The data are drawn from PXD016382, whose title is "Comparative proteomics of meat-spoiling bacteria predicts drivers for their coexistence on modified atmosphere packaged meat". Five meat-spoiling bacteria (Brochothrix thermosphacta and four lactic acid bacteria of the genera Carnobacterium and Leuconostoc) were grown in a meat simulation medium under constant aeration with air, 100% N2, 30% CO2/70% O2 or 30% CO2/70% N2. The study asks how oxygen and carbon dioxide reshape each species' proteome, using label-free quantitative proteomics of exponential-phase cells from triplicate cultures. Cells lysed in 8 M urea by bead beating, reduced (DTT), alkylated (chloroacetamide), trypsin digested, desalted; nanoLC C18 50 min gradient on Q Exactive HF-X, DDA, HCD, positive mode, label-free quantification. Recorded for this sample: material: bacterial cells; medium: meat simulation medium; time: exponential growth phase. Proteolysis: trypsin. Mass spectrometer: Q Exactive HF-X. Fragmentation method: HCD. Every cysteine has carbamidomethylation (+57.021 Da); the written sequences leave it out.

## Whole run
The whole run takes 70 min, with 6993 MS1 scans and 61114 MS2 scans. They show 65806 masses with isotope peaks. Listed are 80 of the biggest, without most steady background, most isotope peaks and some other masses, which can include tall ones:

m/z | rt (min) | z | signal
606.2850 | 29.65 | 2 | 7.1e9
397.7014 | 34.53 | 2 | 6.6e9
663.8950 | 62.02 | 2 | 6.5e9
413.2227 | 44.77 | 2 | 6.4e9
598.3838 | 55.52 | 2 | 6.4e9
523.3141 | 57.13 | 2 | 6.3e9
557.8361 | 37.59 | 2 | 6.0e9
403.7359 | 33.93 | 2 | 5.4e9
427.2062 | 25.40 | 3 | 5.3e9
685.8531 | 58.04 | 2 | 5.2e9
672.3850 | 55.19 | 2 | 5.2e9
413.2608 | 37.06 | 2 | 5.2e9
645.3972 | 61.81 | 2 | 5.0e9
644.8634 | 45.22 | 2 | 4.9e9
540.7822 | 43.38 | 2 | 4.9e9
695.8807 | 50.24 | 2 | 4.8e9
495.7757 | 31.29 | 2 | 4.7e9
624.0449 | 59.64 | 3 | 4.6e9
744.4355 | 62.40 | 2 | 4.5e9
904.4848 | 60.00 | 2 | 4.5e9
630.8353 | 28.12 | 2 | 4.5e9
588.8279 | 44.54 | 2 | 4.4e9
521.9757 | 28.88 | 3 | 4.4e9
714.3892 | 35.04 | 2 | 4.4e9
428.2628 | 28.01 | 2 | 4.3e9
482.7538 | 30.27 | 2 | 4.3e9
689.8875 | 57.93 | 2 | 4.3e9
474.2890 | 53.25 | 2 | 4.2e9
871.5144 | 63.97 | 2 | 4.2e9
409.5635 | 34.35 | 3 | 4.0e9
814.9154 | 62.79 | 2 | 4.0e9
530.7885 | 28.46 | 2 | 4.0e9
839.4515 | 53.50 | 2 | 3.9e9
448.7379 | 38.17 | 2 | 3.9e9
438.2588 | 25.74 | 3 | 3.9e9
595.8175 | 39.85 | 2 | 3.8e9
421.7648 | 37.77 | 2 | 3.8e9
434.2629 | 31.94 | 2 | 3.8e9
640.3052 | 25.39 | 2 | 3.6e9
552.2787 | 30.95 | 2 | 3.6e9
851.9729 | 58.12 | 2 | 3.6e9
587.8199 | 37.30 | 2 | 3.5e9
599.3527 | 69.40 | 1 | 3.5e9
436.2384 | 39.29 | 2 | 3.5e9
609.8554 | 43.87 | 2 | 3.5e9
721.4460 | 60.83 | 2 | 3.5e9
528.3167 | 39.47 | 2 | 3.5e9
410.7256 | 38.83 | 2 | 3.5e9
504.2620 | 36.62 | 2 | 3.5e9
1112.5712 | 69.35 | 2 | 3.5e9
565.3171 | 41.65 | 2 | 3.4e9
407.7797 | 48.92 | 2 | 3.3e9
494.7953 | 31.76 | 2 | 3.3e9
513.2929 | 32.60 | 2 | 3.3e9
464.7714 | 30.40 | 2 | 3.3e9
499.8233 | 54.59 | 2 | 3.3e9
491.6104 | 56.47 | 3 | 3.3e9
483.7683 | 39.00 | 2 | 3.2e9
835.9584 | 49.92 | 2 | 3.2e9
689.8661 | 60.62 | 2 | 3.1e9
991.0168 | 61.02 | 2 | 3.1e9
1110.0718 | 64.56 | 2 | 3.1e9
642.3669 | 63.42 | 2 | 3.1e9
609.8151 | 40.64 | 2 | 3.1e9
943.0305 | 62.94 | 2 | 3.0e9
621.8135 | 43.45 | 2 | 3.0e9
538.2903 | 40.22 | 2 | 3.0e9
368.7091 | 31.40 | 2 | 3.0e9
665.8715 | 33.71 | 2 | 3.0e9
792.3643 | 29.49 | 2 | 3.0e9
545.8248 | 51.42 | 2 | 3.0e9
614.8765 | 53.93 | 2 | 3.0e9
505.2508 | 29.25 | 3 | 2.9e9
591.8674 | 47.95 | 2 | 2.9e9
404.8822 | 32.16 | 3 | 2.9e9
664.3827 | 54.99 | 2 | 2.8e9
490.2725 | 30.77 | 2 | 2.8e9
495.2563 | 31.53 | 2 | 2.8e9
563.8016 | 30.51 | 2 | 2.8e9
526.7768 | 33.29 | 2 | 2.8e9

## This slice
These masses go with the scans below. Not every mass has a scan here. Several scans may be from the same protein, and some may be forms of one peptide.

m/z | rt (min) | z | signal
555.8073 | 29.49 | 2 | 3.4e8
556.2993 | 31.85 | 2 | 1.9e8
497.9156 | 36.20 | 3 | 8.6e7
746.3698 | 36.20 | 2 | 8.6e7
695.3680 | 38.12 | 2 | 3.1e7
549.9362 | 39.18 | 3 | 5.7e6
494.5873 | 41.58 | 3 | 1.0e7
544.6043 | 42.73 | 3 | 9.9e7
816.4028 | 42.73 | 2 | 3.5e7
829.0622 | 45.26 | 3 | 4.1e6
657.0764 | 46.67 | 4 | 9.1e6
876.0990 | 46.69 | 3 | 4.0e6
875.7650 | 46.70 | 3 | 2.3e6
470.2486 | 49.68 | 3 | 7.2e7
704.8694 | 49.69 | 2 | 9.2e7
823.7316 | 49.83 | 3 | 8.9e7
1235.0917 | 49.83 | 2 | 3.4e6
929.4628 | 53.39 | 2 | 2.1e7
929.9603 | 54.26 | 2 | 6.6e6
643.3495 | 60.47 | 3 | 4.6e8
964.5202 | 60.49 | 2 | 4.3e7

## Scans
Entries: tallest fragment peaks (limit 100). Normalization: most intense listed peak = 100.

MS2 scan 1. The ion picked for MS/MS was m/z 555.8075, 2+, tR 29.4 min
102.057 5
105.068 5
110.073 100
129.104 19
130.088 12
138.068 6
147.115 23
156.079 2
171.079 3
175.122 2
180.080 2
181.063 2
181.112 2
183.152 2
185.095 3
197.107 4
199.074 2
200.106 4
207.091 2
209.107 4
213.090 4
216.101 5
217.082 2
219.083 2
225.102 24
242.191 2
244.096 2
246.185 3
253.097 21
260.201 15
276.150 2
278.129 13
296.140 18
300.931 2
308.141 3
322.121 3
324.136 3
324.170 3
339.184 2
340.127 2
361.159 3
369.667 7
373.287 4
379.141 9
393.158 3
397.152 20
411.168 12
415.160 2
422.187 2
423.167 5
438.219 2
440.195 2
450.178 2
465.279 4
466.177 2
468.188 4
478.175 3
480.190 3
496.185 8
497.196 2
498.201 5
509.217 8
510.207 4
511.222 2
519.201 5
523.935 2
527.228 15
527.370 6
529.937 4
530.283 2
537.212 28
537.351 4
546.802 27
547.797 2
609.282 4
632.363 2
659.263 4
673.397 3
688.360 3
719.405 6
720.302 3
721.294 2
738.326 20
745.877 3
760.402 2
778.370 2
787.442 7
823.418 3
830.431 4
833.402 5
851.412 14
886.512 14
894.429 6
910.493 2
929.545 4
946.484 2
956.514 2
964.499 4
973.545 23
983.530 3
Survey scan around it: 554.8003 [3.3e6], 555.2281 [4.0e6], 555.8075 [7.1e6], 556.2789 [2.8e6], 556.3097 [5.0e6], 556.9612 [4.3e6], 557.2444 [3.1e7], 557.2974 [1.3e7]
Peaks accounted for: y1 +K = 147.115, y2 +L = 260.201, y3 +I = 373.287, y6 +GNE = 673.397, y7 +N = 787.442, y8 +V = 886.512, y9 +S = 973.545, b2 +HS = 225.102, b3 +V = 324.170, b4 +N = 438.219, b6 +GN = 609.282, b7 +E = 738.326, b7²⁺ = 369.667, b8 +I = 851.412, b9 +L = 964.499, y1-H2O = 129.104, y1-NH3 = 130.088, y2-H2O = 242.191, y9-NH3 = 956.514, b2-H2O = 207.091, b6-H2O²⁺ = 296.140, b7-NH3 = 721.294, b8-H2O = 833.402, b9-H2O = 946.484, a2 = 197.107, a8 = 823.418, precursor-H2O²⁺ = 546.802, internal NE-CO = 216.101, internal NE = 244.096, internal NGNE = 415.160, Imm-E = 102.057, Imm-H = 110.073
Peptide: HSVNGNEILK
Probability correct: 99%
Protein: GMP synthase [glutamine-hydrolyzing] (guaA, A0A5F0MV55)

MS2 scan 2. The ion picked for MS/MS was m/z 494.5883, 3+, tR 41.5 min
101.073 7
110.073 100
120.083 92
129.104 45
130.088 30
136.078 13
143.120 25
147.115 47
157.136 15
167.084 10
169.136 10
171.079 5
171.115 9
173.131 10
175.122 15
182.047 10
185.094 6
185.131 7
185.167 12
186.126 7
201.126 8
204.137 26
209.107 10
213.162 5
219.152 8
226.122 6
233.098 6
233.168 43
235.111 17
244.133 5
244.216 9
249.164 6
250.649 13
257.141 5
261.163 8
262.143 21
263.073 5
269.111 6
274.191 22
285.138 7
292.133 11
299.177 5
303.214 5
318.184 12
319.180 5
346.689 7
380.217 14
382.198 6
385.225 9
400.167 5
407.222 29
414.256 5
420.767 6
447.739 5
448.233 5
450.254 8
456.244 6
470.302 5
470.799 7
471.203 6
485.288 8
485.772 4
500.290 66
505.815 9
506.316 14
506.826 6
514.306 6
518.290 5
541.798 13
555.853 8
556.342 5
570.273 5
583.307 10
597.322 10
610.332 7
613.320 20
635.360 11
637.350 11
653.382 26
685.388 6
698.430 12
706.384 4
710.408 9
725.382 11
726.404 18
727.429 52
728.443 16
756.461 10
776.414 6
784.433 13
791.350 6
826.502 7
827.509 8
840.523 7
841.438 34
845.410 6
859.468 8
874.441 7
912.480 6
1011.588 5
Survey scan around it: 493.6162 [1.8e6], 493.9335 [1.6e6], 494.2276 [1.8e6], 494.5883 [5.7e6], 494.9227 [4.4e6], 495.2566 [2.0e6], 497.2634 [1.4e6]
Peaks accounted for: y1 +R = 175.122, y2 +V = 274.191, y4 +PE = 500.290, y4²⁺ = 250.649, y5 +H = 637.350, y5²⁺ = 319.180, y7 +QF = 912.480, y9²⁺ +AV = 541.798, y10²⁺ +H = 610.332, y10³⁺ = 407.222, y11³⁺ +F = 456.244, b3 +N[Deamidated]FH = 400.167, b4 +A = 471.203, b5 +V = 570.273, b7 +QF = 845.410, y3-H2O = 385.225, y7-H2O²⁺ = 447.739, y7-NH3²⁺ = 448.233, a2 = 235.111, internal AVQ = 299.177, Imm-Q = 101.073, Imm-H = 110.073, Imm-F = 120.083
Peptide: N[Deamidated]FHAVQFHPEVR
Probability correct: 98%
Protein: GMP synthase [glutamine-hydrolyzing] (guaA, A0A5F0MV55)

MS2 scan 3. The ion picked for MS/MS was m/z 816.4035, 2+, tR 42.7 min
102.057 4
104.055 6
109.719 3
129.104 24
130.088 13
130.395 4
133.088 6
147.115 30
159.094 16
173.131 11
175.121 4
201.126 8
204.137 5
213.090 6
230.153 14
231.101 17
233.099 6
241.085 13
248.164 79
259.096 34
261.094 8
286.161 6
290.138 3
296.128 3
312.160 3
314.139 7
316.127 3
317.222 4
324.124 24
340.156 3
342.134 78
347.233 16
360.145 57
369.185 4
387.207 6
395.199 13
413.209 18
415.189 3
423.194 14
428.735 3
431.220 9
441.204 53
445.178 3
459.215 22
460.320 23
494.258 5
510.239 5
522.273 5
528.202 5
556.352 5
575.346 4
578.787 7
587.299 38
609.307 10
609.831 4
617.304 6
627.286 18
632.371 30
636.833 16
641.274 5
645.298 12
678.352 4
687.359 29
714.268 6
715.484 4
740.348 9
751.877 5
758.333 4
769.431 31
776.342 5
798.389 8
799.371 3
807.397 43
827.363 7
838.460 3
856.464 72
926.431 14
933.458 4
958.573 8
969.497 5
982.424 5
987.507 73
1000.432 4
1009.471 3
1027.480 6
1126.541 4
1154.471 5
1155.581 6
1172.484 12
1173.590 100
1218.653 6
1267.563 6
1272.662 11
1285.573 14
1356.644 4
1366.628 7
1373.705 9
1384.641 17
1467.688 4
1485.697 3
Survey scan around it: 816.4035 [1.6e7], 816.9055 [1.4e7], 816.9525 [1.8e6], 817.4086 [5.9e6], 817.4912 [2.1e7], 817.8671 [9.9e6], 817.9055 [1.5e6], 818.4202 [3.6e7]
Peaks accounted for: y1 +K = 147.115, y2 +T = 248.164, y3 +V = 347.233, y4 +L = 460.320, y5 +D = 575.346, y6 +G = 632.371, y7 +H = 769.431, y8 +S = 856.464, y8²⁺ = 428.735, y9 +M = 987.507, y9²⁺ = 494.258, y10 +W = 1173.590, y10²⁺ = 587.299, y11 +V = 1272.662, y11²⁺ = 636.833, y12 +T = 1373.705, y12²⁺ = 687.359, y13²⁺ +E = 751.877, b2 +EE = 259.096, b3 +T = 360.145, b4 +V = 459.215, b5 +W = 645.298, b6 +M = 776.342, b8 +SH = 1000.432, b10 +GD = 1172.484, b11 +L = 1285.573, b12 +V = 1384.641, b13 +T = 1485.697, y1-H2O = 129.104, y1-NH3 = 130.088, y2-H2O = 230.153, y8-H2O = 838.460, y9-H2O = 969.497, y10-H2O = 1155.581, y10-NH3²⁺ = 578.787, y12-H2O²⁺ = 678.352, b2-H2O = 241.085, b3-H2O = 342.134, b4-H2O = 441.204, b5-H2O = 627.286, b6-H2O = 758.333, b8-H2O = 982.424, b10-H2O = 1154.471, b11-H2O = 1267.563, b12-H2O = 1366.628, b13-H2O = 1467.688, a1 = 102.057, a2 = 231.101, a4 = 431.220, a5 = 617.304, a12 = 1356.644, precursor-H2O²⁺ = 807.397, internal TV-CO = 173.131, internal TV = 201.126, internal VW = 286.161, internal TVW = 387.207, Imm-M = 104.055, Imm-W = 159.094
Peptide: EETVWMSHGDLVTK
Probability correct: 99%
Protein: GMP synthase [glutamine-hydrolyzing] (guaA, A0A5F0MV55)

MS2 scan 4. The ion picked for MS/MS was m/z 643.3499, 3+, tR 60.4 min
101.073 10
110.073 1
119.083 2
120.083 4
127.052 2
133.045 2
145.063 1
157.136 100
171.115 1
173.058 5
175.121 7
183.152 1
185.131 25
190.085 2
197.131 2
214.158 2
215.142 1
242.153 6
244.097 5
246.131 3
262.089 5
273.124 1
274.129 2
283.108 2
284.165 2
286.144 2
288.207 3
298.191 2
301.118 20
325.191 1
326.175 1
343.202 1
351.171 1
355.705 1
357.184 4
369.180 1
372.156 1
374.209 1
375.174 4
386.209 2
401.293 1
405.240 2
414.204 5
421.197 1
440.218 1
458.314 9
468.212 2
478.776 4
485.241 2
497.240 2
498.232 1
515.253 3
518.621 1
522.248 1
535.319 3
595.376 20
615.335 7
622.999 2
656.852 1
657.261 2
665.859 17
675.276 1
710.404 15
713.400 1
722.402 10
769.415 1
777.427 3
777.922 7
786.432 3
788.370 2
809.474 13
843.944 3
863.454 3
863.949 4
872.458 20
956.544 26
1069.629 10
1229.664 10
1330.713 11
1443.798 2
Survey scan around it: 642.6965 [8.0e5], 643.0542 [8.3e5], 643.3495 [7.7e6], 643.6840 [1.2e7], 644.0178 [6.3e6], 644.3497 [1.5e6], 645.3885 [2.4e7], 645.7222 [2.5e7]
Peaks accounted for: y1 +R = 175.121, y2 +L = 288.207, y3 +L = 401.293, y4 +G = 458.314, y5 +H = 595.376, y5²⁺ = 298.191, y6 +D = 710.404, y6²⁺ = 355.705, y7 +V = 809.474, y7²⁺ = 405.240, y8 +F = 956.544, y8²⁺ = 478.776, y9 +I = 1069.629, y9²⁺ = 535.319, y10 +C = 1229.664, y10²⁺ = 615.335, y11 +T = 1330.713, y11²⁺ = 665.859, y12 +L = 1443.798, y12²⁺ = 722.402, y13²⁺ +Q = 786.432, y14²⁺ +D = 843.944, y15²⁺ +G = 872.458, b2 +AI = 185.131, b3 +G = 242.153, b4 +D = 357.184, b5 +Q = 485.241, y11-H2O²⁺ = 656.852, y12-H2O²⁺ = 713.400, y13-H2O²⁺ = 777.427, y13-NH3²⁺ = 777.922, y15-H2O²⁺ = 863.454, y15-NH3²⁺ = 863.949, b5-NH3 = 468.212, a2 = 157.136, a3 = 214.158, internal GD-CO = 145.063, internal IG = 171.115, internal GD = 173.058, internal LT-H2O = 197.131, internal LT = 215.142, internal DQ = 244.097, internal TC = 262.089, internal IGD = 286.144, internal GDQ = 301.118, internal QLT-H2O = 325.191, internal QLT = 343.202, internal LTC = 375.174, internal IGDQ = 414.204, internal CIF = 421.197, internal TCIF = 522.248, Imm-Q = 101.073, Imm-H = 110.073, Imm-F = 120.083, Imm-C(cam) = 133.045
Peptide: AIGDQLTCIFVDHGLLR
Probability correct: 99%
Protein: GMP synthase [glutamine-hydrolyzing] (guaA, A0A5F0MV55)

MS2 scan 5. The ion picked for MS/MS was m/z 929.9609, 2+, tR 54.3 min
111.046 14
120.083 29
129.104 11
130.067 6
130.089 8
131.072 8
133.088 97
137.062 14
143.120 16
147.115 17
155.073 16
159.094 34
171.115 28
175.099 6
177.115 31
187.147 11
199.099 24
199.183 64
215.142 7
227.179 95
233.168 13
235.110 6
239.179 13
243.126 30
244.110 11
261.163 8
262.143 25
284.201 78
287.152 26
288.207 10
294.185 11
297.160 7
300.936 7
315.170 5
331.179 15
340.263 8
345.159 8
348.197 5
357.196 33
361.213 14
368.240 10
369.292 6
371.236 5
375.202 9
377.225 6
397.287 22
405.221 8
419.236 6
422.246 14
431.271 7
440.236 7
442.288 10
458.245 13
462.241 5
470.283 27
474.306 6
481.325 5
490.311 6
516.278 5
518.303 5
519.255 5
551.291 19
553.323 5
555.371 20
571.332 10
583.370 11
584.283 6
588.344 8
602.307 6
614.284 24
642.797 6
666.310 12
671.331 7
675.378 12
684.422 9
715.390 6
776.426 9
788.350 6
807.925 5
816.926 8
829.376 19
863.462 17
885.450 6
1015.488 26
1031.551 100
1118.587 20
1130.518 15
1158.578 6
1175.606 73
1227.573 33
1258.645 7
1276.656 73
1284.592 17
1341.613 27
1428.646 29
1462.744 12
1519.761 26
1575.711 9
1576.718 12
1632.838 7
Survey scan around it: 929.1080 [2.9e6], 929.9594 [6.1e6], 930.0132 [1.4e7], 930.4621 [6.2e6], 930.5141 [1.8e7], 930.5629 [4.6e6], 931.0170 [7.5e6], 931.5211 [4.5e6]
Peaks accounted for: y1 +K = 147.115, y2 +F = 294.185, y4 +GA = 422.246, y5 +E = 551.291, y7 +YD = 829.376, y9 +SV = 1015.488, y10 +N[Deamidated] = 1130.518, y11 +P = 1227.573, y11²⁺ = 614.284, y12 +G = 1284.592, y12²⁺ = 642.797, y13 +G = 1341.613, y14 +S = 1428.646, y15 +F = 1575.711, b2 +GI = 171.115, b3 +I = 284.201, b4 +F = 431.271, b5 +S = 518.303, y1-H2O = 129.104, y1-NH3 = 130.089, y3-NH3 = 348.197, y4-NH3 = 405.221, a2 = 143.120, a5 = 490.311, Imm-F = 120.083, y15 iso1 = 1576.718
Peptide: GIIFSGGPN[Deamidated]SVYDEGAFK
Probability correct: 99%
Protein: GMP synthase [glutamine-hydrolyzing] (guaA, A0A5F0MV55)

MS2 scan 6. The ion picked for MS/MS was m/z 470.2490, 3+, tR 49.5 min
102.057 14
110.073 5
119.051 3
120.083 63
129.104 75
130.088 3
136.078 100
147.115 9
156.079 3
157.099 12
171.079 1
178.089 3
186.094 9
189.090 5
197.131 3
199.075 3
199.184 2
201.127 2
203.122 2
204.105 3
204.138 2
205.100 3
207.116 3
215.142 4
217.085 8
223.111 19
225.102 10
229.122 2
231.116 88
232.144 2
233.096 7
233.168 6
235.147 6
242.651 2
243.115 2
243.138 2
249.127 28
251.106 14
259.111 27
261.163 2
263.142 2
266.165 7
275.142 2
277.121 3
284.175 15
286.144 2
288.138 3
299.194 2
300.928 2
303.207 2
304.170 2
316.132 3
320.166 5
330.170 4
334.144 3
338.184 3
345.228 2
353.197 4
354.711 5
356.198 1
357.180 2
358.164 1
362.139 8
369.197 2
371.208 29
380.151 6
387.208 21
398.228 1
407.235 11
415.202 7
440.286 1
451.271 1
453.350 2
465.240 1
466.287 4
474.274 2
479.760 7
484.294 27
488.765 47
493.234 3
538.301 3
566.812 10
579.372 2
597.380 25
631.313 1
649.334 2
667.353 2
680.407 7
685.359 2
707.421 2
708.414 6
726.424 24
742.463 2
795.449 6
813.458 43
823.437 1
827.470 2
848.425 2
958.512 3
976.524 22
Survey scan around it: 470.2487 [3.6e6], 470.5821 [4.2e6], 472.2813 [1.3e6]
Peaks accounted for: y1 +K = 147.115, y2 +H = 284.175, y3 +S = 371.208, y4 +L = 484.294, y4²⁺ = 242.651, y5 +L = 597.380, y5²⁺ = 299.194, y6 +E = 726.424, y7 +S = 813.458, y7²⁺ = 407.235, y8 +Y = 976.524, y8²⁺ = 488.765, y9²⁺ +V = 538.301, y10²⁺ +G = 566.812, b2 +EF = 277.121, b3 +G = 334.144, y1-H2O = 129.104, y1-NH3 = 130.088, y2-H2O = 266.165, y3-H2O = 353.197, y4-H2O = 466.287, y5-H2O = 579.372, y6-H2O = 708.414, y6-H2O²⁺ = 354.711, y7-H2O = 795.449, y7-H2O²⁺ = 398.228, y8-H2O = 958.512, y8-H2O²⁺ = 479.760, b2-H2O = 259.111, b3-H2O = 316.132, b4-H2O = 415.202, a1 = 102.057, a2 = 249.127, internal GV = 157.099, internal SE-CO = 189.090, internal SE-H2O = 199.075, internal LS = 201.127, internal FG = 205.100, internal EL-CO = 215.142, internal SE = 217.085, internal YS-CO = 223.111, internal SH = 225.102, internal YS-H2O = 233.096, internal VY-CO = 235.147, internal EL = 243.138, internal YS = 251.106, internal VY = 263.142, internal FGV = 304.170, internal GVY = 320.166, internal SEL = 330.170, internal YSE-H2O = 362.139, internal YSE = 380.151, internal LLSH = 451.271, internal YSEL = 493.234, Imm-H = 110.073, Imm-F = 120.083, Imm-Y = 136.078
Peptide: EFGVYSELLSHK
Probability correct: 99%
Protein: GMP synthase [glutamine-hydrolyzing] (guaA, A0A5F0MV55)

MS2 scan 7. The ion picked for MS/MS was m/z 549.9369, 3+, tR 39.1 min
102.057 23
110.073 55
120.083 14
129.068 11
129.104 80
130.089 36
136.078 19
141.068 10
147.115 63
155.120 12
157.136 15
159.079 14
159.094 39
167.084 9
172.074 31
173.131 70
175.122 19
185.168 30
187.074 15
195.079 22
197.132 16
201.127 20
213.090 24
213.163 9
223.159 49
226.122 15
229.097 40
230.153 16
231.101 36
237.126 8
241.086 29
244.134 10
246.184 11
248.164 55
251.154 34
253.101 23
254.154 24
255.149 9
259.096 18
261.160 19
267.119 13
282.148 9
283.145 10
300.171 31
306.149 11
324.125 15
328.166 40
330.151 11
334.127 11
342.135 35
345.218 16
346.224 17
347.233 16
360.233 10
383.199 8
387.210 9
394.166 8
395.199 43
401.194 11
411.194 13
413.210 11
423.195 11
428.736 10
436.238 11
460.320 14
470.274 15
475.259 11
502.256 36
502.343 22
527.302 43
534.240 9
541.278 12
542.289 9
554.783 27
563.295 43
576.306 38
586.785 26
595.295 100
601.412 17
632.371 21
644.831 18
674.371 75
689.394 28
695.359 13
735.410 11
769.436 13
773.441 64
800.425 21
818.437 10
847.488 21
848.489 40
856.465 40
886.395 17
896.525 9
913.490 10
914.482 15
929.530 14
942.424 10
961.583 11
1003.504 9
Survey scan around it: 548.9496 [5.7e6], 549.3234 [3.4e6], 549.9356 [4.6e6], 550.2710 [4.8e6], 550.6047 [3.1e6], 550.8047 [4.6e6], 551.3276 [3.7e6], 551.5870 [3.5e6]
Relative to scan 3, the neutral mass is about 16.00 Da heavier. Shared peaks include that scan's y1, y2, y3, y4, y6, y7, y8 and y8²⁺. Shifted by that mass, divided by the ion's charge: that scan's y9 to 1003.504, y9²⁺ to 502.256, y10²⁺ to 595.295, y11²⁺ to 644.831, y12²⁺ to 695.359.
Peaks accounted for: y1 +K = 147.115, y2 +T = 248.164, y3 +V = 347.233, y4 +L = 460.320, y6 +GD = 632.371, y7 +H = 769.436, y8 +S = 856.465, y8²⁺ = 428.736, y9 +M[Oxidation] = 1003.504, y9²⁺ = 502.256, y10²⁺ +W = 595.295, y11²⁺ +V = 644.831, y12²⁺ +T = 695.359, b2 +EE = 259.096, y1-H2O = 129.104, y1-NH3 = 130.089, y2-H2O = 230.153, y10-CH4SO²⁺ = 563.295, y10-NH3²⁺ = 586.785, b2-H2O = 241.086, b3-H2O = 342.135, a1 = 102.057, a2 = 231.101, internal TVW = 387.210, Imm-H = 110.073, Imm-W = 159.094
Peptide: EETVWM[Oxidation]SHGDLVTK
Probability correct: 99%
Protein: GMP synthase [glutamine-hydrolyzing] (guaA, A0A5F0MV55)

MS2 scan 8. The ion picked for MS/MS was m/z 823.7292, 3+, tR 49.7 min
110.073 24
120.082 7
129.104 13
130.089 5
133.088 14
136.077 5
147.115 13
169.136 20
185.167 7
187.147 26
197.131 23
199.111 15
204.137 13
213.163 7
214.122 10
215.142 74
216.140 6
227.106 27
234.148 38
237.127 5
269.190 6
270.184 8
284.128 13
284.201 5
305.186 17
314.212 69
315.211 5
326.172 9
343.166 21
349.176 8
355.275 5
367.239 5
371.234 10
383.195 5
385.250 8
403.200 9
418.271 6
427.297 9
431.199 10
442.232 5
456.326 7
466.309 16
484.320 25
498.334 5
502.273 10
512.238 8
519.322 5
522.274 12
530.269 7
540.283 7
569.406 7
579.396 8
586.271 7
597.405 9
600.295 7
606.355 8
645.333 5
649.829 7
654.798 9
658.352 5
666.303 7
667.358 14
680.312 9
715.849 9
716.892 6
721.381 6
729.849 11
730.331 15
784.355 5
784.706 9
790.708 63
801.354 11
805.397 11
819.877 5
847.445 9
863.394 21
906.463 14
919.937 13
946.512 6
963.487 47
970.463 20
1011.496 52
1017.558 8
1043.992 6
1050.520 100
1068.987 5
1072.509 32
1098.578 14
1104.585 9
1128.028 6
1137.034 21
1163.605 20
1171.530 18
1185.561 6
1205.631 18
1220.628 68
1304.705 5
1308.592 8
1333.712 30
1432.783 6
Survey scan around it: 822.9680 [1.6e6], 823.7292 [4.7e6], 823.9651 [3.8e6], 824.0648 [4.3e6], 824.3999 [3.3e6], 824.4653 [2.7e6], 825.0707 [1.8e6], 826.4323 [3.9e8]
Peaks accounted for: y1 +K = 147.115, y2 +S = 234.148, y3 +D = 349.176, y4 +Y = 512.238, y7 +ASM = 801.354, y9 +PI = 1011.496, y10 +C = 1171.530, y10²⁺ = 586.271, y11 +H = 1308.592, y11²⁺ = 654.798, y14²⁺ +TSA = 784.355, y15²⁺ +A = 819.877, y16²⁺ +S = 863.394, y17²⁺ +I = 919.937, y18²⁺ +T = 970.463, y19²⁺ +F = 1043.992, y20²⁺ +G = 1072.509, y21²⁺ +E = 1137.034, y22²⁺ +P = 1185.561, y22³⁺ = 790.708, b2 +VP = 197.131, b3 +E = 326.172, b4 +G = 383.195, b5 +F = 530.269, b13²⁺ = 649.829, b14²⁺ +C = 729.849, y1-H2O = 129.104, y1-NH3 = 130.089, y2-H2O = 216.140, y21-H2O²⁺ = 1128.028, a2 = 169.136, a5 = 502.273, internal PEG = 284.128, internal PEGF = 431.199, internal PEGFTI = 645.333, Imm-H = 110.073, Imm-F = 120.082, Imm-Y = 136.077
Peptide: VPEGFTISATSAHCPIASMYDSK
Probability correct: 99%
Protein: GMP synthase [glutamine-hydrolyzing] (guaA, A0A5F0MV55)
Probable second peptide in the scan: TLVLGISGGQDSTLTGK (2+), giving y2 = 204.137, b2 = 215.142, y3 = 305.186, b3 = 314.212, y4 = 418.271, b4 = 427.297, b5 = 484.320, y5 = 519.322, b6 = 597.405, y6 = 606.355, y7 = 721.381, y9 = 906.463, y10 = 963.487, y11 = 1050.520, y12 = 1163.605, y13 = 1220.628, y14 = 1333.712, y15 = 1432.783

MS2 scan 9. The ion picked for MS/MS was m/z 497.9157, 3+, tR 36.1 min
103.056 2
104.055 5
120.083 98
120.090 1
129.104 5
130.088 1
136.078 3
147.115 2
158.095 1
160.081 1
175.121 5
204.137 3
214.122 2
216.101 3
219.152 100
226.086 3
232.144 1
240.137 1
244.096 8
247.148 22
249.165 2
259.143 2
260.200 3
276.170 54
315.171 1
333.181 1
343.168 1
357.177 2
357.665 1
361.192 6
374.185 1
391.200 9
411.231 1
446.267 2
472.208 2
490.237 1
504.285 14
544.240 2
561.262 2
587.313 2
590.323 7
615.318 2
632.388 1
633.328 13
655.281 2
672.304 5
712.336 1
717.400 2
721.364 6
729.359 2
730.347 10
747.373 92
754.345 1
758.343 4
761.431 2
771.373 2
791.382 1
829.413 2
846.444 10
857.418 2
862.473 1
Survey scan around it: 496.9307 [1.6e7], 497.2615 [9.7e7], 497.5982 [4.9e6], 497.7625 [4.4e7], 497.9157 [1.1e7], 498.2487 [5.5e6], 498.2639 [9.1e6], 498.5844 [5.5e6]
Peaks accounted for: y1 +K = 147.115, y2 +G = 204.137, y3 +E = 333.181, y4 +L = 446.267, y6 +GS = 590.323, y7 +M = 721.364, y11³⁺ = 374.185, b5 = 544.240, b6 +Q = 672.304, b7 +V = 771.373, y1-H2O = 129.104, y1-NH3 = 130.088, y3-H2O = 315.171, b6-NH3 = 655.281, b7-NH3 = 754.345, Imm-M = 104.055
Peptide: KNEGDQVMGSLEGK
Probability correct: 90%
Protein: GMP synthase [glutamine-hydrolyzing] (guaA, A0A5F0MV55)
Probable second peptide in the scan: FVNELDTR (2+), giving y1 = 175.121, b2 = 247.148, y2 = 276.170, b3 = 361.192, y3 = 391.200, b4 = 490.237, y4 = 504.285, y5 = 633.328, y6 = 747.373, y7 = 846.444

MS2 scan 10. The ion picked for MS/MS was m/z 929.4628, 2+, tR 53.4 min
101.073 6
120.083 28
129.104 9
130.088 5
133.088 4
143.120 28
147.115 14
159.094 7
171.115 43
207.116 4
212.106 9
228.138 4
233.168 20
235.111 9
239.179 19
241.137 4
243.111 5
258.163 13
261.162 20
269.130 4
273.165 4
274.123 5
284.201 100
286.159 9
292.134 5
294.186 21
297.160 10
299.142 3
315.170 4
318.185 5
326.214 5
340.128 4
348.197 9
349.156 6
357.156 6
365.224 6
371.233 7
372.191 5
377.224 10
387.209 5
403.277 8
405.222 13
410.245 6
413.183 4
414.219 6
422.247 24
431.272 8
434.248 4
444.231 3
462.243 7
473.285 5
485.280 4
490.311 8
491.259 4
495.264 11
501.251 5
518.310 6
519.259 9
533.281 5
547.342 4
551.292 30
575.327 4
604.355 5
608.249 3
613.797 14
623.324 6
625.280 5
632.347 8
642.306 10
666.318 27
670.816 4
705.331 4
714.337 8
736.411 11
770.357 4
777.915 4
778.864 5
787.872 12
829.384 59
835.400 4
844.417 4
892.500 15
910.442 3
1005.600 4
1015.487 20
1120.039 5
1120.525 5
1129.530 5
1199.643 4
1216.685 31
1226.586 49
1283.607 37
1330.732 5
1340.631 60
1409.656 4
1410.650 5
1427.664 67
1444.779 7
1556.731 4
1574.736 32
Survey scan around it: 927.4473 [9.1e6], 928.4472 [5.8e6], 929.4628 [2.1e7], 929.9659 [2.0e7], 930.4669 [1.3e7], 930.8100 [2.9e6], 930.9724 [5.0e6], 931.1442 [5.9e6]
Compared with scan 5, this peptide measures about 1.00 Da lighter. Recurring here: that scan's b4, b5, y1, y2, y4, y5, y7 and y9. Shifted by that mass, divided by the ion's charge: that scan's y10 to 1129.530, y11 to 1226.586, y11²⁺ to 613.797, y12 to 1283.607, y12²⁺ to 642.306.
Peaks accounted for: y1 +K = 147.115, y2 +F = 294.186, y3 +A = 365.224, y4 +G = 422.247, y5 +E = 551.292, y6 +D = 666.318, y7 +Y = 829.384, y9 +SV = 1015.487, y10 +N = 1129.530, y11 +P = 1226.586, y11²⁺ = 613.797, y12 +G = 1283.607, y12²⁺ = 642.306, y13 +G = 1340.631, y13²⁺ = 670.816, y14 +S = 1427.664, y14²⁺ = 714.337, y15 +F = 1574.736, y15²⁺ = 787.872, y16²⁺ +I = 844.417, b2 +GI = 171.115, b3 +I = 284.201, b4 +F = 431.272, b5 +S = 518.310, b6 +G = 575.327, b7 +G = 632.347, y1-H2O = 129.104, y1-NH3 = 130.088, y3-NH3 = 348.197, y4-NH3 = 405.222, y5-H2O = 533.281, y8-H2O = 910.442, y14-H2O = 1409.656, y14-NH3 = 1410.650, y14-H2O²⁺ = 705.331, y15-H2O = 1556.731, y15-H2O²⁺ = 778.864, a2 = 143.120, a4 = 403.277, a5 = 490.311, a7 = 604.355, internal FS-CO = 207.116, internal PN = 212.106, internal IF-CO = 233.168, internal FS = 235.111, internal IF = 261.162, internal GPN = 269.130, internal FSG-H2O = 274.123, internal FSG = 292.134, internal FSGG = 349.156, Imm-F = 120.083
Peptide: GIIFSGGPNSVYDEGAFK
Probability correct: 90%
Protein: GMP synthase [glutamine-hydrolyzing] (guaA, A0A5F0MV55)
Probable second peptide in the scan: WVQNNPNLGVLQSFNK (2+), giving b2 = 286.159, b3 = 414.219, y4 = 495.264, y5 = 623.324, y6 = 736.411, y8 = 892.500, y11 = 1216.685, y12 = 1330.732, y13 = 1444.779

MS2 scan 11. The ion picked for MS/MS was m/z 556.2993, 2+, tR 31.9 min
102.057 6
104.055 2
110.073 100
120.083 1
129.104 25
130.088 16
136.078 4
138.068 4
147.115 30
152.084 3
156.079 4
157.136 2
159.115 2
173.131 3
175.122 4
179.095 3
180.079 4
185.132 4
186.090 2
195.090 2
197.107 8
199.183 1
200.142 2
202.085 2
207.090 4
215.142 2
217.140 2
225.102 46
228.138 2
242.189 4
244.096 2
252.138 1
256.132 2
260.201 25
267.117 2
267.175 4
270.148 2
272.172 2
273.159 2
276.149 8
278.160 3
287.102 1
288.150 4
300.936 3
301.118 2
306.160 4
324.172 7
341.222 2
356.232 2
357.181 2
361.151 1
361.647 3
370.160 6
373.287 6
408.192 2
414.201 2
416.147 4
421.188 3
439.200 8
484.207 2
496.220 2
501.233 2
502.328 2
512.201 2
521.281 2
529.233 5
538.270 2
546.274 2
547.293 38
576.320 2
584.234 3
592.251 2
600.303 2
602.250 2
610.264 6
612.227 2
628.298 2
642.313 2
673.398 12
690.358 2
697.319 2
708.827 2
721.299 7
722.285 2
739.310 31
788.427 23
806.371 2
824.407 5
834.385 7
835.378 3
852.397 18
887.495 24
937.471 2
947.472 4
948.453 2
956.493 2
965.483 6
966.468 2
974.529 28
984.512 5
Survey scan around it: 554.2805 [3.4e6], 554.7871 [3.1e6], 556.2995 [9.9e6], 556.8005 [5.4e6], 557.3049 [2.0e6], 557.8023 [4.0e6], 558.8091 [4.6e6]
Relative to scan 1, the neutral mass is about 0.98 Da heavier. Shared peaks include that scan's b2, b3, y1, y2, y3 and y6. Moved by the same mass, divided by the ion's charge: scan 1's b4 to 439.200, b6 to 610.264, b7 to 739.310, b7²⁺ to 370.160, b8 to 852.397.
Peaks accounted for: y1 +K = 147.115, y2 +L = 260.201, y3 +I = 373.287, y4 +E = 502.328, y6 +GN = 673.398, y7 +N[Deamidated] = 788.427, y8 +V = 887.495, y9 +S = 974.529, b2 +HS = 225.102, b3 +V = 324.172, b4 +N[Deamidated] = 439.200, b5 +G = 496.220, b6 +N = 610.264, b7 +E = 739.310, b7²⁺ = 370.160, b8 +I = 852.397, b9 +L = 965.483, y1-H2O = 129.104, y1-NH3 = 130.088, y2-H2O = 242.189, b2-H2O = 207.090, b3-H2O = 306.160, b4-H2O = 421.188, b6-H2O = 592.251, b7-H2O = 721.299, b7-NH3 = 722.285, b7-H2O²⁺ = 361.151, b7-NH3²⁺ = 361.647, b8-H2O = 834.385, b8-NH3 = 835.378, b9-H2O = 947.472, b9-NH3 = 948.453, a2 = 197.107, a8 = 824.407, precursor-H2O²⁺ = 547.293, internal NE = 244.096, internal N[Deamidated]GN = 287.102, internal GNE = 301.118, internal NEI = 357.181, internal GNEI = 414.201, internal N[Deamidated]GNE = 416.147, Imm-E = 102.057, Imm-H = 110.073
Peptide: HSVN[Deamidated]GNEILK
Probability correct: 99%
Protein: GMP synthase [glutamine-hydrolyzing] (guaA, A0A5F0MV55)

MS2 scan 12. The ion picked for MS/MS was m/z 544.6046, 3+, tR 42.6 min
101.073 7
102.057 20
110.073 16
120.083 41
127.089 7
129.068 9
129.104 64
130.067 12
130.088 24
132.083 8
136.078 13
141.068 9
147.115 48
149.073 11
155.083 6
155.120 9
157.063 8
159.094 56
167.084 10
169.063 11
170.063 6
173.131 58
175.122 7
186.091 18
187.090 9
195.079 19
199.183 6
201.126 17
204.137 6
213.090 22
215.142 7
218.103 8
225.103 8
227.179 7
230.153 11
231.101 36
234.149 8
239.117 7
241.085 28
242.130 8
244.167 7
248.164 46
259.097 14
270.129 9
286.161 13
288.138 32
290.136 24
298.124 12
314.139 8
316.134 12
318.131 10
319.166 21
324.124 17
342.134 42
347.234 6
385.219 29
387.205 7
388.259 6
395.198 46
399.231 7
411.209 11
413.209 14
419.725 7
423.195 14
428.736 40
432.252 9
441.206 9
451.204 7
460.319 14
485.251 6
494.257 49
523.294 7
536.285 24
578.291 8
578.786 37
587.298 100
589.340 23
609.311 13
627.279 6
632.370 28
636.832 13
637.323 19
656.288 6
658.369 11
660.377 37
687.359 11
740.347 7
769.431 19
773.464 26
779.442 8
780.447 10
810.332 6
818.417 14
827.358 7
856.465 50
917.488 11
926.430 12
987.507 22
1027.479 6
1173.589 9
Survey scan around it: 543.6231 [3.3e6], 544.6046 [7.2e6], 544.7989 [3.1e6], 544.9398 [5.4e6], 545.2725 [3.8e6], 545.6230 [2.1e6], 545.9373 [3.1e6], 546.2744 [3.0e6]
The same neutral mass as scan 3, at another charge and at about the same time. Recurring here: that scan's y8, y8²⁺, y9, y9²⁺, y10, y10²⁺, y11²⁺ and y12²⁺.
Peaks accounted for: y1 +K = 147.115, y2 +T = 248.164, y3 +V = 347.234, y4 +L = 460.319, y6 +GD = 632.370, y7 +H = 769.431, y7²⁺ = 385.219, y8 +S = 856.465, y8²⁺ = 428.736, y9 +M = 987.507, y9²⁺ = 494.257, y10 +W = 1173.589, y10²⁺ = 587.298, y11²⁺ +V = 636.832, y12²⁺ +T = 687.359, b2 +EE = 259.097, y1-H2O = 129.104, y1-NH3 = 130.088, y2-H2O = 230.153, y9-H2O²⁺ = 485.251, y10-H2O²⁺ = 578.291, y10-NH3²⁺ = 578.786, b2-H2O = 241.085, b3-H2O = 342.134, b4-H2O = 441.206, a1 = 102.057, a2 = 231.101, internal TV-CO = 173.131, internal TV = 201.126, internal SH = 225.103, internal VW = 286.161, internal WM-CO = 290.136, internal WM = 318.131, internal TVW = 387.205, Imm-H = 110.073, Imm-W = 159.094
Peptide: EETVWMSHGDLVTK
Probability correct: 99%
Protein: GMP synthase [glutamine-hydrolyzing] (guaA, A0A5F0MV55)

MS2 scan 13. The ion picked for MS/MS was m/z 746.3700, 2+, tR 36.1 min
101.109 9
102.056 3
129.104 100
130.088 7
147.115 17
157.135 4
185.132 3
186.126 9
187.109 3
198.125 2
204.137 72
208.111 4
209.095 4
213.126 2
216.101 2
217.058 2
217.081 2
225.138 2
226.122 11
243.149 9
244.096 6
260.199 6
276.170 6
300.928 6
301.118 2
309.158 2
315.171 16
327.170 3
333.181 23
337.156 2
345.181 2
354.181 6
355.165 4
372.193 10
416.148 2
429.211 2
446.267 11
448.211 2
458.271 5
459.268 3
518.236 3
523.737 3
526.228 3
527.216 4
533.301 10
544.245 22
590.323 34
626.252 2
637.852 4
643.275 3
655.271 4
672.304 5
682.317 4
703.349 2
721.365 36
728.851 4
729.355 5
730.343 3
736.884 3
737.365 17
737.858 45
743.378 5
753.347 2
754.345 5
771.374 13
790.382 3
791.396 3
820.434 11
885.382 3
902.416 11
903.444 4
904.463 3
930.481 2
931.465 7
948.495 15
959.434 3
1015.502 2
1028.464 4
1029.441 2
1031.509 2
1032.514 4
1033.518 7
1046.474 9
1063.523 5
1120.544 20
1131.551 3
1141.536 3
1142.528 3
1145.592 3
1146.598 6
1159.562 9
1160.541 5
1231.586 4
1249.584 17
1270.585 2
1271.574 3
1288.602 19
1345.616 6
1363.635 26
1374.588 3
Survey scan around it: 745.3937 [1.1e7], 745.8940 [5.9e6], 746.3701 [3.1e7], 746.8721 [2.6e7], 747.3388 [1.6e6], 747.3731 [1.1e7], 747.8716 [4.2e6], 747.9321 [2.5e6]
The same neutral mass as scan 9, in a different charge state and at about the same time. Recurring here: scan 9's b6, b7, y1, y2, y3, y4, y6 and y7.
Peaks accounted for: y1 +K = 147.115, y2 +G = 204.137, y3 +E = 333.181, y4 +L = 446.267, y5 +S = 533.301, y6 +G = 590.323, y7 +M = 721.365, y8 +V = 820.434, y9 +Q = 948.495, y10 +D = 1063.523, y11 +G = 1120.544, y12 +E = 1249.584, y13 +N = 1363.635, y13²⁺ = 682.317, b2 +KN = 243.149, b3 +E = 372.193, b4 +G = 429.211, b5 +D = 544.245, b6 +Q = 672.304, b7 +V = 771.374, b8 +M = 902.416, b9 +G = 959.434, b10 +S = 1046.474, b10²⁺ = 523.737, b11 +L = 1159.562, b12 +E = 1288.602, b13 +G = 1345.616, y1-H2O = 129.104, y1-NH3 = 130.088, y2-H2O = 186.126, y2-NH3 = 187.109, y3-H2O = 315.171, y7-H2O = 703.349, y9-H2O = 930.481, y9-NH3 = 931.465, y12-H2O = 1231.586, b2-H2O = 225.138, b2-NH3 = 226.122, b3-H2O = 354.181, b3-NH3 = 355.165, b5-H2O = 526.228, b5-NH3 = 527.216, b6-NH3 = 655.271, b7-NH3 = 754.345, b8-NH3 = 885.382, b10-H2O = 1028.464, b10-NH3 = 1029.441, b11-H2O = 1141.536, b11-NH3 = 1142.528, b12-H2O = 1270.585, b12-NH3 = 1271.574, a1 = 101.109, a7 = 743.378, precursor-H2O²⁺ = 737.365, precursor-NH3²⁺ = 737.858, internal NE-CO = 216.101, internal NE = 244.096, internal NEG = 301.118, internal NEGD = 416.148, Imm-E = 102.056
Peptide: KNEGDQVMGSLEGK
Probability correct: 99%
Protein: GMP synthase [glutamine-hydrolyzing] (guaA, A0A5F0MV55)

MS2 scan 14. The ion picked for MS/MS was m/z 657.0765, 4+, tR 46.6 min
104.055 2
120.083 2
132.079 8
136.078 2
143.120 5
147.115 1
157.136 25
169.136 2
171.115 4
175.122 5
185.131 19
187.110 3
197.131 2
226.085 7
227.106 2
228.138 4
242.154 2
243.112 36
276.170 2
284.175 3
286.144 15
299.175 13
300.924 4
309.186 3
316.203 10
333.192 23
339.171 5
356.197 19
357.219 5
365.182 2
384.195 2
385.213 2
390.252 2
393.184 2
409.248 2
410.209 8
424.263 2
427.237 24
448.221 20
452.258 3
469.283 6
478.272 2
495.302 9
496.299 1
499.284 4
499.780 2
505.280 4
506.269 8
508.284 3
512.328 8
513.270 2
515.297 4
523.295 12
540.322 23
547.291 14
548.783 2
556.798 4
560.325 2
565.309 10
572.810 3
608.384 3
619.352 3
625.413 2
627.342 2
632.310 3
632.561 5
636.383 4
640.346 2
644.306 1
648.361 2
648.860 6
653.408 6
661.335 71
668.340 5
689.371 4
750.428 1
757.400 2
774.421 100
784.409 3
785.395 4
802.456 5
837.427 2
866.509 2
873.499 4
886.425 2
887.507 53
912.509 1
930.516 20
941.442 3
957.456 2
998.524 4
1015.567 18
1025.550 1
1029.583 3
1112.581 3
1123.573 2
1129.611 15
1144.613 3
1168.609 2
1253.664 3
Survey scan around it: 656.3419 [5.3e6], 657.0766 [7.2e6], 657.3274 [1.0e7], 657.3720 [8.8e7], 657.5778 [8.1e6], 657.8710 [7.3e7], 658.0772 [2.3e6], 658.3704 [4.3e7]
Compared with scan 8, the neutral mass is about 156.11 Da heavier. The peaks in common include scan 8's b2. Shifted by that mass, divided by the ion's charge: scan 8's y2 to 390.252 (y3 here), y3 to 505.280 (y4 here), y4 to 668.340 (y5 here), y7 to 957.456 (y8 here), y16²⁺ to 941.442 (y17²⁺ here).
Peaks accounted for: y1 +R = 175.122, y3 +SK = 390.252, y4 +D = 505.280, y5 +Y = 668.340, y7 +SM = 886.425, y8 +A = 957.456, y17²⁺ = 941.442, y23⁴⁺ = 632.310, b2 +VP = 197.131, b4-H2O = 365.182, a2 = 169.136, Imm-M = 104.055, Imm-F = 120.083, Imm-Y = 136.078, y23⁴⁺ iso1 = 632.561
Peptide: VPEGFTISATSAHCPIASMYDSKR
Probability correct: 90%
Protein: GMP synthase [glutamine-hydrolyzing] (guaA, A0A5F0MV55)
Probable second peptide in the scan: ALNQLINVDGTR (2+), giving b2 = 185.131, y2 = 276.170, b3 = 299.175, y3 = 333.192, b4 = 427.237, y4 = 448.221, b5 = 540.322, y5 = 547.291, b6 = 653.408, y6 = 661.335, y7 = 774.421, y8 = 887.507, y9 = 1015.567, y10 = 1129.611

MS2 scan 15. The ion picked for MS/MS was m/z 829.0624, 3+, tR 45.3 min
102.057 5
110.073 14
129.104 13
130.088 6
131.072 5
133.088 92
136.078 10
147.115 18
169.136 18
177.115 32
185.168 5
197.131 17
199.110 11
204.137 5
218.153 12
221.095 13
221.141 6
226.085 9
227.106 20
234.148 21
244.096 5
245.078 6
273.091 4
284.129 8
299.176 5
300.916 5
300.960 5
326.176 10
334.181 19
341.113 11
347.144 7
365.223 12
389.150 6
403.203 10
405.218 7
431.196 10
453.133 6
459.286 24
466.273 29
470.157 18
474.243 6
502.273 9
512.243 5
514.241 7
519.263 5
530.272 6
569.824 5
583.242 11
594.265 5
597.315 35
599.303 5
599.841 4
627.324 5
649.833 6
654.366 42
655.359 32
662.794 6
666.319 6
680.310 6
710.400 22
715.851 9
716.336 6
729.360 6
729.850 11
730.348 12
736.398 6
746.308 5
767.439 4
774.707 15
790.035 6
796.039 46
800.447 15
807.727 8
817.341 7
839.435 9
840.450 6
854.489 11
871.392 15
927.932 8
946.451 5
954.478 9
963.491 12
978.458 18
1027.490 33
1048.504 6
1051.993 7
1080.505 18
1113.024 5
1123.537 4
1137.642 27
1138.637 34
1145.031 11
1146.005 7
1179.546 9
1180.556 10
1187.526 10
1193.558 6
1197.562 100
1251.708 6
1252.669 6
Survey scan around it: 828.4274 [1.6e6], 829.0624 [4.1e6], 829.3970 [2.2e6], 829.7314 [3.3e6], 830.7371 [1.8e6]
Against scan 8, the neutral mass is about 16.00 Da heavier. Recurring here: scan 8's b2, b3, b5, b13²⁺, b14²⁺, y1, y2 and y4. Shifted by that mass, divided by the ion's charge: scan 8's y7 to 817.341, y9 to 1027.490, y10 to 1187.526, y10²⁺ to 594.265, y11²⁺ to 662.794.
Peaks accounted for: y1 +K = 147.115, y2 +S = 234.148, y4 +YD = 512.243, y6 +SM[Oxidation] = 746.308, y7 +A = 817.341, y9 +PI = 1027.490, y9²⁺ = 514.241, y10 +C = 1187.526, y10²⁺ = 594.265, y11²⁺ +H = 662.794, y16²⁺ = 871.392, y17²⁺ +I = 927.932, y18²⁺ +T = 978.458, y19²⁺ +F = 1051.993, y20²⁺ +G = 1080.505, y21²⁺ +E = 1145.031, y22²⁺ +P = 1193.558, y22³⁺ = 796.039, b2 +VP = 197.131, b3 +E = 326.176, b5 +GF = 530.272, b13²⁺ = 649.833, b14²⁺ +C = 729.850, y1-H2O = 129.104, y1-NH3 = 130.088, y9-CH4SO = 963.491, y20-CH4SO²⁺ = 1048.504, y21-CH4SO²⁺ = 1113.024, a2 = 169.136, a5 = 502.273, precursor-CH4SO³⁺ = 807.727, internal PEG = 284.129, internal PEGF = 431.196, Imm-E = 102.057, Imm-H = 110.073, Imm-Y = 136.078, b14²⁺ iso1 = 730.348
Peptide: VPEGFTISATSAHCPIASM[Oxidation]YDSK
Probability correct: 99%
Protein: GMP synthase [glutamine-hydrolyzing] (guaA, A0A5F0MV55)
Probable second peptide in the scan: GYIANPSVSLPPNAAGK (2+), giving y2 = 204.137, b2 = 221.095, b3 = 334.181, b4 = 405.218, b5 = 519.263, y7 = 654.366, y9 = 854.489, y12 = 1137.642

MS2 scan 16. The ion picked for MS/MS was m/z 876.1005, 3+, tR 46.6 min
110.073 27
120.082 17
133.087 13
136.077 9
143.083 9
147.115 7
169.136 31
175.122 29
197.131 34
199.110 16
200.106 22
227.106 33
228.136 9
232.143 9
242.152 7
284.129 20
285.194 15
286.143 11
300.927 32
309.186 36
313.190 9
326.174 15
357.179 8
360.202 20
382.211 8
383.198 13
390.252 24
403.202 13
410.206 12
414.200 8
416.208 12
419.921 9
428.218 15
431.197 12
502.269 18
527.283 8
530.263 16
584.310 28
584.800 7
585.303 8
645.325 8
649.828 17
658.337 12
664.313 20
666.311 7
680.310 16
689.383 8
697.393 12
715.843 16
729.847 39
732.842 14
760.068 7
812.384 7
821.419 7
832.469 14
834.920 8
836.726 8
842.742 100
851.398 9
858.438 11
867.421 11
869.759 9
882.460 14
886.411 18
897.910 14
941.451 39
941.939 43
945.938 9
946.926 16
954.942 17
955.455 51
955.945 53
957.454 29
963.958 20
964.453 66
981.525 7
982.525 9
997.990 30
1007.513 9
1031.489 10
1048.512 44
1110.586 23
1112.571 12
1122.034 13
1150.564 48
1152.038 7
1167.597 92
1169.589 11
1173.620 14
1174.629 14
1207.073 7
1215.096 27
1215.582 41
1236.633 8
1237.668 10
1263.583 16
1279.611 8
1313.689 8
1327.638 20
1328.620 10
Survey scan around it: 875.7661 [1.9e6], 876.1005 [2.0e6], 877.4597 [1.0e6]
Peaks accounted for: y1 +R = 175.122, y3 +SK = 390.252, y7 = 886.411, y8 +A = 957.454, y10 +PI = 1167.597, y10²⁺ = 584.310, y11 +C = 1327.638, y11²⁺ = 664.313, y12²⁺ +H = 732.842, y16²⁺ = 897.910, y17²⁺ +S = 941.451, y18²⁺ +I = 997.990, y19²⁺ +T = 1048.512, y20²⁺ +F = 1122.034, y21²⁺ +G = 1150.564, y22²⁺ +E = 1215.096, y23²⁺ +P = 1263.583, y23³⁺ = 842.742, b2 +VP = 197.131, b3 +E = 326.174, b4 +G = 383.198, b5 +F = 530.263, b13²⁺ = 649.828, b14²⁺ +C = 729.847, b16²⁺ +PI = 834.920, a2 = 169.136, a5 = 502.269, precursor-H2O³⁺ = 869.759, internal PEG = 284.129, internal PEGF = 431.197, Imm-H = 110.073, Imm-F = 120.082, Imm-Y = 136.077
Peptide: VPEGFTISATSAHCPIASMYDSKR picked at isotope +1
Probability correct: 99%
Protein: GMP synthase [glutamine-hydrolyzing] (guaA, A0A5F0MV55)

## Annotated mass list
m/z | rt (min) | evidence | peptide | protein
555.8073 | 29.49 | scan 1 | HSVNGNEILK | guaA
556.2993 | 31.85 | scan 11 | HSVN[Deamidated]GNEILK | guaA
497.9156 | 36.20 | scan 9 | KNEGDQVMGSLEGK | guaA
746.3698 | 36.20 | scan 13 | KNEGDQVMGSLEGK | guaA
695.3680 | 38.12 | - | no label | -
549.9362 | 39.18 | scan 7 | EETVWM[Oxidation]SHGDLVTK | guaA
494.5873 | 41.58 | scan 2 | N[Deamidated]FHAVQFHPEVR | guaA
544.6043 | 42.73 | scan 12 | EETVWMSHGDLVTK | guaA
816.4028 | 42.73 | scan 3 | EETVWMSHGDLVTK | guaA
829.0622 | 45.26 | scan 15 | VPEGFTISATSAHCPIASM[Oxidation]YDSK | guaA
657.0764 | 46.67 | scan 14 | VPEGFTISATSAHCPIASMYDSKR | guaA
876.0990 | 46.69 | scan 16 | VPEGFTISATSAHCPIASMYDSKR picked at isotope +1 | guaA
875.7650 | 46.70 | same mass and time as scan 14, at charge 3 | VPEGFTISATSAHCPIASMYDSKR | guaA
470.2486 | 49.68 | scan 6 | EFGVYSELLSHK | guaA
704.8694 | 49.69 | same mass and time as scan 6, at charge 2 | EFGVYSELLSHK | guaA
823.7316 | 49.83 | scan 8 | VPEGFTISATSAHCPIASMYDSK | guaA
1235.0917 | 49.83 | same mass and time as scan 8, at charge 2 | VPEGFTISATSAHCPIASMYDSK | guaA
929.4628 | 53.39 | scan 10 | GIIFSGGPNSVYDEGAFK | guaA
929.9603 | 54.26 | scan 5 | GIIFSGGPN[Deamidated]SVYDEGAFK | guaA
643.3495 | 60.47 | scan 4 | AIGDQLTCIFVDHGLLR | guaA
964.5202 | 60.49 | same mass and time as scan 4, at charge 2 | AIGDQLTCIFVDHGLLR | guaA

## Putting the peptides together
- Scans 1, 2, 3, 4, 5, 6, 7, 8, 9, 10, 11, 12, 13, 14, 15 and 16: 9 peptides of GMP synthase [glutamine-hydrolyzing] (guaA, A0A5F0MV55). These scans cover residues 26-37, 50-67, 126-185 and 240-270 of its 512 residues.